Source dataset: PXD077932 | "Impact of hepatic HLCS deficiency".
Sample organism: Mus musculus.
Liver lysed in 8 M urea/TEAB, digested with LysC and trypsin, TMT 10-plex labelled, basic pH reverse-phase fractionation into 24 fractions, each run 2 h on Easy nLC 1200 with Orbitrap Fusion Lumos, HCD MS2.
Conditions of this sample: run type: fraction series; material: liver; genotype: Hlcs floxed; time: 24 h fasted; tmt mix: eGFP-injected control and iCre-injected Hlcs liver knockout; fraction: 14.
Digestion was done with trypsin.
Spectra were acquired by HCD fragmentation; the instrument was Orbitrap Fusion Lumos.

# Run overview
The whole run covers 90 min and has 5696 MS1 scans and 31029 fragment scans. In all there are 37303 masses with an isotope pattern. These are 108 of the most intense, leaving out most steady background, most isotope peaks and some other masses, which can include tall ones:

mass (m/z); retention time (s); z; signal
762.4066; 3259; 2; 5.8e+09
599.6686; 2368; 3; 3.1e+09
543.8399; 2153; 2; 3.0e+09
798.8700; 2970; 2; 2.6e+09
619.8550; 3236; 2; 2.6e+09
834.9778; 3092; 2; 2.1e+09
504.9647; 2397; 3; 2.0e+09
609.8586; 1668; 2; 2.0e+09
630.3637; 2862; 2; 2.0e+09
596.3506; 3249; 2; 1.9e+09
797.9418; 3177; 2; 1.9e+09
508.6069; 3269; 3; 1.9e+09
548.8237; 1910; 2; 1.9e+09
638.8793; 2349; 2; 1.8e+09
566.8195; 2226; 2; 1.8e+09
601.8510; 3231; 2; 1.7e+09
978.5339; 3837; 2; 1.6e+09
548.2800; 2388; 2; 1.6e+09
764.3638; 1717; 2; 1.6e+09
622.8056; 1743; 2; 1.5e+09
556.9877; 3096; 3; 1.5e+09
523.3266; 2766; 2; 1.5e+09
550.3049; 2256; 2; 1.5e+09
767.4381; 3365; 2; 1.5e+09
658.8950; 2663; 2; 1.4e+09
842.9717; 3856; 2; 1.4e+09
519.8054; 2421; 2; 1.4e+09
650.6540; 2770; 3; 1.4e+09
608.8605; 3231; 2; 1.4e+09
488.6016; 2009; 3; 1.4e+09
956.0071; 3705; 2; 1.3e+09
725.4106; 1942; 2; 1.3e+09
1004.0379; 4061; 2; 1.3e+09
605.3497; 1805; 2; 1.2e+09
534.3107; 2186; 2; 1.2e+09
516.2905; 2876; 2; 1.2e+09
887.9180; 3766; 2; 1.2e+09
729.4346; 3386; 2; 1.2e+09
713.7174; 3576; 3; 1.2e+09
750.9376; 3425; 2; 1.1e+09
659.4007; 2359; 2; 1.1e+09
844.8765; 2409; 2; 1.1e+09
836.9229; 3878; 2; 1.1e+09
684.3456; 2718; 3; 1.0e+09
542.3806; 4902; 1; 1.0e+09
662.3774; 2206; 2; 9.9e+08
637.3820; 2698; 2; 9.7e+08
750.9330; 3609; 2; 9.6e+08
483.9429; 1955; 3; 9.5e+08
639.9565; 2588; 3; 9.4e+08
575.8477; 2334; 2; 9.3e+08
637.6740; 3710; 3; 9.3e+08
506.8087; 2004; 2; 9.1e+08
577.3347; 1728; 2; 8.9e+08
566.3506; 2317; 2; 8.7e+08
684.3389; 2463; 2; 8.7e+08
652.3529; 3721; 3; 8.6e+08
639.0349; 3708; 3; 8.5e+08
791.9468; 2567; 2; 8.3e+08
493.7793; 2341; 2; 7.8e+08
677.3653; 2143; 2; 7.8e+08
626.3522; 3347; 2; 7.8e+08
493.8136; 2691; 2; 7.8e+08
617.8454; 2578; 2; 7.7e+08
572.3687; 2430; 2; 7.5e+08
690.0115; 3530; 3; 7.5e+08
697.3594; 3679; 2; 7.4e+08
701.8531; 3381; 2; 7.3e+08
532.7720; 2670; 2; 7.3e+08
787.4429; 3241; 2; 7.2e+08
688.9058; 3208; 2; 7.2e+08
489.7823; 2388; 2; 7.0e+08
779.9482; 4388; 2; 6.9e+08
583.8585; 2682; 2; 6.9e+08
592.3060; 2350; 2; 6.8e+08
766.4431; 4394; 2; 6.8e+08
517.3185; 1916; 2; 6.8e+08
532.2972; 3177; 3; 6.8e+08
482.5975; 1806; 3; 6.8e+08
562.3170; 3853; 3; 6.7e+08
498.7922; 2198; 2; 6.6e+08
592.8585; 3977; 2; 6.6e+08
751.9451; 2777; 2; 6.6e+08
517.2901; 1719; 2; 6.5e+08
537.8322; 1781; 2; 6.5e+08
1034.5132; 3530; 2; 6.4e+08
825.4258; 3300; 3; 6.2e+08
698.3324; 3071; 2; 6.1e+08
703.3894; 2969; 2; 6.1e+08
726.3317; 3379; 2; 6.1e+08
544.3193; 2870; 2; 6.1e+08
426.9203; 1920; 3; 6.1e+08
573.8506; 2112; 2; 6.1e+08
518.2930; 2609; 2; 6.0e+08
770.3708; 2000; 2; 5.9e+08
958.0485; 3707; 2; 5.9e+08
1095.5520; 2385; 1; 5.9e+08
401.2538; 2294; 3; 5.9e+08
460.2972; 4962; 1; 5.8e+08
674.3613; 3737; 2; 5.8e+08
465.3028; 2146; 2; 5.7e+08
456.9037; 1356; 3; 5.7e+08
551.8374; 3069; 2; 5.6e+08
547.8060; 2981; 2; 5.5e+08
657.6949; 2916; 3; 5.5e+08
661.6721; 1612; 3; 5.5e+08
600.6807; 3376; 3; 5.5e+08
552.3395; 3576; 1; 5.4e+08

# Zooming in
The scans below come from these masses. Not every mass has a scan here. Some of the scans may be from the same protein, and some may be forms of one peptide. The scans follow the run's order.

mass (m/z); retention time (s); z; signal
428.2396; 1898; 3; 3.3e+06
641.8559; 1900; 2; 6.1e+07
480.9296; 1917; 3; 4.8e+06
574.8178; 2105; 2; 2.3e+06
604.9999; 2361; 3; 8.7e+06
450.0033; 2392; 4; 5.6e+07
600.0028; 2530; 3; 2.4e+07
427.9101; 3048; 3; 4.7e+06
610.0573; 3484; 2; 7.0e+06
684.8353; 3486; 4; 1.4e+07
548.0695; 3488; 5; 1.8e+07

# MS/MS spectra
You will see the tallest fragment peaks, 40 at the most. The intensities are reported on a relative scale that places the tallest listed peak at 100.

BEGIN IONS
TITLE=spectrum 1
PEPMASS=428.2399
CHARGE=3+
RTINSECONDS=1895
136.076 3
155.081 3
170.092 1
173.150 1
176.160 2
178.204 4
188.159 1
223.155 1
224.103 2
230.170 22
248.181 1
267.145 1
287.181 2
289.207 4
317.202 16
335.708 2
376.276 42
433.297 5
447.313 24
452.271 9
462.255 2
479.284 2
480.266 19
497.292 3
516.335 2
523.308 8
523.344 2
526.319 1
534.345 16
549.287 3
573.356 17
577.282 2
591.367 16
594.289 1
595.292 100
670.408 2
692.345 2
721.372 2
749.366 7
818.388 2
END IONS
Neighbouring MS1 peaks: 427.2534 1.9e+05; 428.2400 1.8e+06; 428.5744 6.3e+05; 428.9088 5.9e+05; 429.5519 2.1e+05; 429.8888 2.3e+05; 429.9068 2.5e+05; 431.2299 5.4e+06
Potential peptides: {"[TMT6plex]-SYDPGSAK[TMT6plex]": 0.99}
Source protein: Carbonic anhydrase 3 (Ca3, P16015)
Annotated peaks: 376.276 is y1, 447.313 is y2, 534.345 is y3, 591.367 is y4, 317.202 is b1, 480.266 is b2, 595.292 is b3, 692.345 is b4, 749.366 is b5, 516.335 is y3-H2O, 573.356 is y4-H2O, 287.181 is y4-H2O^2+, 670.408 is y5-H2O, 335.708 is y5-H2O^2+, 462.255 is b2-H2O, 577.282 is b3-H2O, 818.388 is b6-H2O, 289.207 is a1, 452.271 is a2, 721.372 is a5, 155.081 is int PG, 136.076 is Y immonium, 230.170 is intact tag

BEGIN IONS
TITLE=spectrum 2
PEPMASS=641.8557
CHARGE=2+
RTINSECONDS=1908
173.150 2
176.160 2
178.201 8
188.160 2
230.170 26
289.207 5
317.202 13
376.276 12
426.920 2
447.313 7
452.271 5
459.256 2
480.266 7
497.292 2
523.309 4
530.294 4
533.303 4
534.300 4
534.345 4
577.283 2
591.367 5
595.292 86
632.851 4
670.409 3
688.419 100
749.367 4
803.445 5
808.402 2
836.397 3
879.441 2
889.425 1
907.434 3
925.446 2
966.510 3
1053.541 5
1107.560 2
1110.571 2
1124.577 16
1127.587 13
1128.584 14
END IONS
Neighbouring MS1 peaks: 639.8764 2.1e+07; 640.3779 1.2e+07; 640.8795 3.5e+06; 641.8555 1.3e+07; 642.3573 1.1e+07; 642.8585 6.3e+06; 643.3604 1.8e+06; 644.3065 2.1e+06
Same neutral mass as scan 1, in a different charge state and at about the same time. The peaks in common include scan 1's b1, b2, b3, b5, y1, y2, y3 and y4.
Potential peptides: {"[TMT6plex]-SYDPGSAK[TMT6plex]": 0.99}
Source protein: Carbonic anhydrase 3 (Ca3, P16015)
Annotated peaks: 376.276 is y1, 447.313 is y2, 534.345 is y3, 591.367 is y4, 688.419 is y5, 803.445 is y6, 966.510 is y7, 317.202 is b1, 480.266 is b2, 595.292 is b3, 749.367 is b5, 836.397 is b6, 907.434 is b7, 670.409 is y5-H2O, 577.283 is b3-H2O, 889.425 is b7-H2O, 289.207 is a1, 452.271 is a2, 808.402 is a6, 879.441 is a7, 632.851 is precursor-H2O^2+, 230.170 is intact tag

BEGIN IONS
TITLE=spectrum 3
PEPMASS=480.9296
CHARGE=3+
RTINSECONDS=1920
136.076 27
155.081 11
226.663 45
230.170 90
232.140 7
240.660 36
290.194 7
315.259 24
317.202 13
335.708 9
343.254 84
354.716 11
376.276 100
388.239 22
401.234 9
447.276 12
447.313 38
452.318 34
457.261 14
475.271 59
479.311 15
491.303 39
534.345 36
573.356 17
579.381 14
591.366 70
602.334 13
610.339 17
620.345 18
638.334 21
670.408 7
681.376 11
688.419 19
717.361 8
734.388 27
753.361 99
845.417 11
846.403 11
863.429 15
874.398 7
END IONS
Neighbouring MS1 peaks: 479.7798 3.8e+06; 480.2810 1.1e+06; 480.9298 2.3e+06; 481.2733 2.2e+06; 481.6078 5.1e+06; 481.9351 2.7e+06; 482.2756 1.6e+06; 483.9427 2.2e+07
Compared with scan 1, the neutral mass is about 158.07 Da heavier. Shared peaks include that scan's b1, y1, y2, y3 and y4. Moved by the same mass: that scan's b2 to 638.334 (b4 here), b3 to 753.361 (b5 here).
Potential peptides: {"[TMT6plex]-SASYDPGSAK[TMT6plex]": 0.99}
Source protein: Carbonic anhydrase 3 (Ca3, P16015)
Annotated peaks: 376.276 is y1, 447.313 is y2, 534.345 is y3, 591.366 is y4, 688.419 is y5, 317.202 is b1, 388.239 is b2, 475.271 is b3, 638.334 is b4, 753.361 is b5, 573.356 is y4-H2O, 670.408 is y5-H2O, 335.708 is y5-H2O^2+, 457.261 is b3-H2O, 447.276 is a3, 610.339 is a4, 155.081 is int PG, 136.076 is Y immonium, 230.170 is intact tag

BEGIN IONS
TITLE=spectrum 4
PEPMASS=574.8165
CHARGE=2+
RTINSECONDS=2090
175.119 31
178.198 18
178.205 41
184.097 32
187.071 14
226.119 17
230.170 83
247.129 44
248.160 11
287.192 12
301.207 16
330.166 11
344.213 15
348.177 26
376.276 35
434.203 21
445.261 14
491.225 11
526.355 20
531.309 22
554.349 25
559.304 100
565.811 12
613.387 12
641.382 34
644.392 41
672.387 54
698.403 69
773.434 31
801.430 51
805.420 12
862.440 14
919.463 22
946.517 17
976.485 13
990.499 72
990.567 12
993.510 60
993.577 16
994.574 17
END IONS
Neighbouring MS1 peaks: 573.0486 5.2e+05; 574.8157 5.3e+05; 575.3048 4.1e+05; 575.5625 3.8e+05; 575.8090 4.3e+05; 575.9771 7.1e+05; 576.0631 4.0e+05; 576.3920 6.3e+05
Potential peptides: {"[TMT6plex]-GGPLSGP[Oxidation]YR": 0.75}
Source protein: Carbonic anhydrase 3 (Ca3, P16015), if the peptide is right
Annotated peaks: 175.119 is y1, 805.420 is y7, 862.440 is y8, 287.192 is b1, 344.213 is b2, 554.349 is b4, 641.382 is b5, 698.403 is b6, 434.203 is y3-NH3, 491.225 is y4-NH3, 526.355 is a4, 613.387 is a5, 565.811 is precursor-H2O^2+, 230.170 is intact tag

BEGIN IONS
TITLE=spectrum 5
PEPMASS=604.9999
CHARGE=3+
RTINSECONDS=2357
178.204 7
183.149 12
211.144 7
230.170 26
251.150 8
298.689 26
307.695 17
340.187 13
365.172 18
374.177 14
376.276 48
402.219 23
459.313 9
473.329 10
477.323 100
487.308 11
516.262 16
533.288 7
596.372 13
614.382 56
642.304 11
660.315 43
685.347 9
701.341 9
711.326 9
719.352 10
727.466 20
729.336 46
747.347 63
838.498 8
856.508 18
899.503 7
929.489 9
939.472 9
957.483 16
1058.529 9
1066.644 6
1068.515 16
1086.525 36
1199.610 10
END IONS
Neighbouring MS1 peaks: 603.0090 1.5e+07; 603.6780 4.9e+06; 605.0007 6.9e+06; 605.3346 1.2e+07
Potential peptides: not identified

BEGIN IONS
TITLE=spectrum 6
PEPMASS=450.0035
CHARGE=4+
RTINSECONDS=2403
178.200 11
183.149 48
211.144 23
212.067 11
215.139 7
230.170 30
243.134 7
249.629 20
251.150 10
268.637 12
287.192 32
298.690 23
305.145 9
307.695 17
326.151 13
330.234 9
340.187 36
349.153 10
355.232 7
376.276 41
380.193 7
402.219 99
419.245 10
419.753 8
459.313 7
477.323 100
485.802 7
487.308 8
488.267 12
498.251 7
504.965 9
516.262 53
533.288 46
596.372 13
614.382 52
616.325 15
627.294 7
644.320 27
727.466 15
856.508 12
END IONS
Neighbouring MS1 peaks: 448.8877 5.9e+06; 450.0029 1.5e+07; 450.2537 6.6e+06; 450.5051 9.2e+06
Potential peptides: {"[TMT6plex]-GDNQSPIELHTK[TMT6plex]": 0.99}
Source protein: Carbonic anhydrase 3 (Ca3, P16015)
Annotated peaks: 376.276 is y1, 477.323 is y2, 614.382 is y3, 307.695 is y3^2+, 727.466 is y4, 856.508 is y5, 287.192 is b1, 402.219 is b2, 516.262 is b3, 644.320 is b4, 459.313 is y2-H2O, 596.372 is y3-H2O, 298.690 is y3-H2O^2+, 355.232 is y4-H2O^2+, 419.753 is y5-H2O^2+, 498.251 is b3-H2O, 627.294 is b4-NH3, 488.267 is a3, 616.325 is a4, 183.149 is int PI-CO, 211.144 is int PI, 215.139 is int IE-CO, 243.134 is int IE, 251.150 is int LH, 340.187 is int PIE, 380.193 is int ELH, 230.170 is intact tag

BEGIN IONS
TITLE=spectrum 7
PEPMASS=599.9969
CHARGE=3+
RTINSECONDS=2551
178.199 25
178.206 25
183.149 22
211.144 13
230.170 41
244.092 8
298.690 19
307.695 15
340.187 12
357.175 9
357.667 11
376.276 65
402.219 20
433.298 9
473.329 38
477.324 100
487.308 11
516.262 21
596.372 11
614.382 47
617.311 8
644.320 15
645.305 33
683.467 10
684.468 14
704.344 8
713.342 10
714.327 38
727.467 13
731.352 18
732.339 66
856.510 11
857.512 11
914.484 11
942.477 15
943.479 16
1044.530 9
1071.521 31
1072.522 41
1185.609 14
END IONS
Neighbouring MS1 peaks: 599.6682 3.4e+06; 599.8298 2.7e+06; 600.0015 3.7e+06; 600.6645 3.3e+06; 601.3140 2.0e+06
Against scan 6, the neutral mass is about 0.98 Da heavier. The peaks in common include that scan's b2, b3, y1, y2, y3, y3^2+, y4 and y5. Shifted by that mass: that scan's b4 to 645.305.
Potential peptides: {"[TMT6plex]-GDNQ[Deamidated]SPIELHTK[TMT6plex]": 0.70, "[TMT6plex]-GDN[Deamidated]QSPIELHTK[TMT6plex]": 0.10}
Source protein: Carbonic anhydrase 3 (Ca3, P16015), if the peptide is right
Annotated peaks (first sequence): 376.276 is y1, 477.324 is y2, 614.382 is y3, 307.695 is y3^2+, 727.467 is y4, 856.510 is y5, 402.219 is b2, 516.262 is b3, 645.305 is b4, 732.339 is b5, 942.477 is b7, 1071.521 is b8, 596.372 is y3-H2O, 298.690 is y3-H2O^2+, 714.327 is b5-H2O, 617.311 is a4, 704.344 is a5, 914.484 is a7, 183.149 is int PI-CO, 211.144 is int PI, 244.092 is int NQ[Deamidated], 340.187 is int PIE, 230.170 is intact tag, 857.512 is y5 isotope, 943.479 is b7 isotope, 1072.522 is b8 isotope

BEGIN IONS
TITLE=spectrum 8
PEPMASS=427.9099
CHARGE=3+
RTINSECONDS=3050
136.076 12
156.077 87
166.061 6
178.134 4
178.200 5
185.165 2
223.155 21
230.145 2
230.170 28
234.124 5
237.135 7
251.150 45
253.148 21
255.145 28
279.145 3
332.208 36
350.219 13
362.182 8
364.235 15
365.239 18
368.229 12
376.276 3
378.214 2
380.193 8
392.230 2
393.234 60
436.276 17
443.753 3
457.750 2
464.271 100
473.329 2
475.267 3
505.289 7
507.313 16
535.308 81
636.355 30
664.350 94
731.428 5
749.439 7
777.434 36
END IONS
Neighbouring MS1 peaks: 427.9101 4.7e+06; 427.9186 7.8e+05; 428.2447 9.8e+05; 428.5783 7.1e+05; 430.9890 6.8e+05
Potential peptides: {"[TMT6plex]-YAAELHLVH": 0.99}
Source protein: Carbonic anhydrase 3 (Ca3, P16015) (or a close relative)
Annotated peaks: 156.077 is y1, 255.145 is y2, 368.229 is y3, 505.289 is y4, 253.148 is y4^2+, 393.234 is b1, 464.271 is b2, 535.308 is b3, 664.350 is b4, 777.434 is b5, 457.750 is b6^2+, 237.135 is y2-H2O, 350.219 is y3-H2O, 365.239 is a1, 436.276 is a2, 507.313 is a3, 636.355 is a4, 749.439 is a5, 223.155 is int LH-CO, 251.150 is int LH, 362.182 is int ELH-H2O, 364.235 is int LHL, 380.193 is int ELH, 136.076 is Y immonium, 230.170 is intact tag

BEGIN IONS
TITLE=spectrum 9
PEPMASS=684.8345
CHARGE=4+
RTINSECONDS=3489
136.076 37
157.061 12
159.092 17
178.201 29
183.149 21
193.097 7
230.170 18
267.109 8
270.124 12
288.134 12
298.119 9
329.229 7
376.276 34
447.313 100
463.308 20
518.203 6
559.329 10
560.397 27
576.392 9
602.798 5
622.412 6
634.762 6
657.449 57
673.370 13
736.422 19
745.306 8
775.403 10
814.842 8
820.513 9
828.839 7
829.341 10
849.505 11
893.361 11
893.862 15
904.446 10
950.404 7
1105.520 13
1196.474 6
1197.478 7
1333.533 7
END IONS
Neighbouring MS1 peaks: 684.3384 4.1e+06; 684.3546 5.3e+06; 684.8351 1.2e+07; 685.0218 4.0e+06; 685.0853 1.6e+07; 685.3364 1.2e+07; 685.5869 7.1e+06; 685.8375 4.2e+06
Potential peptides: {"EWGYASHNGPDHWHELYPIAK[TMT6plex]": 0.90}
Source protein: Carbonic anhydrase 3 (Ca3, P16015)
Annotated peaks: 376.276 is y1, 447.313 is y2, 560.397 is y3, 657.449 is y4, 329.229 is y4^2+, 820.513 is y5, 298.119 is b2-H2O, 518.203 is b4-H2O, 1196.474 is b11-H2O, 1333.533 is b12-H2O, 828.839 is b14-H2O^2+, 893.361 is b15-H2O^2+, 893.862 is b15-NH3^2+, 288.134 is a2, 267.109 is int HE, 136.076 is Y immonium, 159.092 is W immonium, 230.170 is intact tag, 829.341 is b14-H2O^2+ isotope, 1197.478 is b11-H2O isotope

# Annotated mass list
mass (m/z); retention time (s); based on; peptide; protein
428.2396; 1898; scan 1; [TMT6plex]-SYDPGSAK[TMT6plex]; Ca3
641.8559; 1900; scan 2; [TMT6plex]-SYDPGSAK[TMT6plex]; Ca3
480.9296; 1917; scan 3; [TMT6plex]-SASYDPGSAK[TMT6plex]; Ca3
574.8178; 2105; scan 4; [TMT6plex]-GGPLSGP[Oxidation]YR (uncertain); Ca3, if the peptide is right
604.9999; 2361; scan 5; unknown; -
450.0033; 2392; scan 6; [TMT6plex]-GDNQSPIELHTK[TMT6plex]; Ca3
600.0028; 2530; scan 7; [TMT6plex]-GDNQ[Deamidated]SPIELHTK[TMT6plex] (uncertain); Ca3, if the peptide is right
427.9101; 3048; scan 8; [TMT6plex]-YAAELHLVH; Ca3 (or a close relative)
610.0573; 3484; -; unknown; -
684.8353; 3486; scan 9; EWGYASHNGPDHWHELYPIAK[TMT6plex]; Ca3
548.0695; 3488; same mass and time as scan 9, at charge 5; EWGYASHNGPDHWHELYPIAK[TMT6plex]; Ca3

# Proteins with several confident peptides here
- Scans 1, 2, 3, 6, 8 and 9: 5 peptides of Carbonic anhydrase 3 (Ca3, P16015). These scans cover residues 4-36, 48-57 and 114-122 of its 260 residues. 1 of the peptides could also come from a close relative. Scans 4 and 7 may belong here too.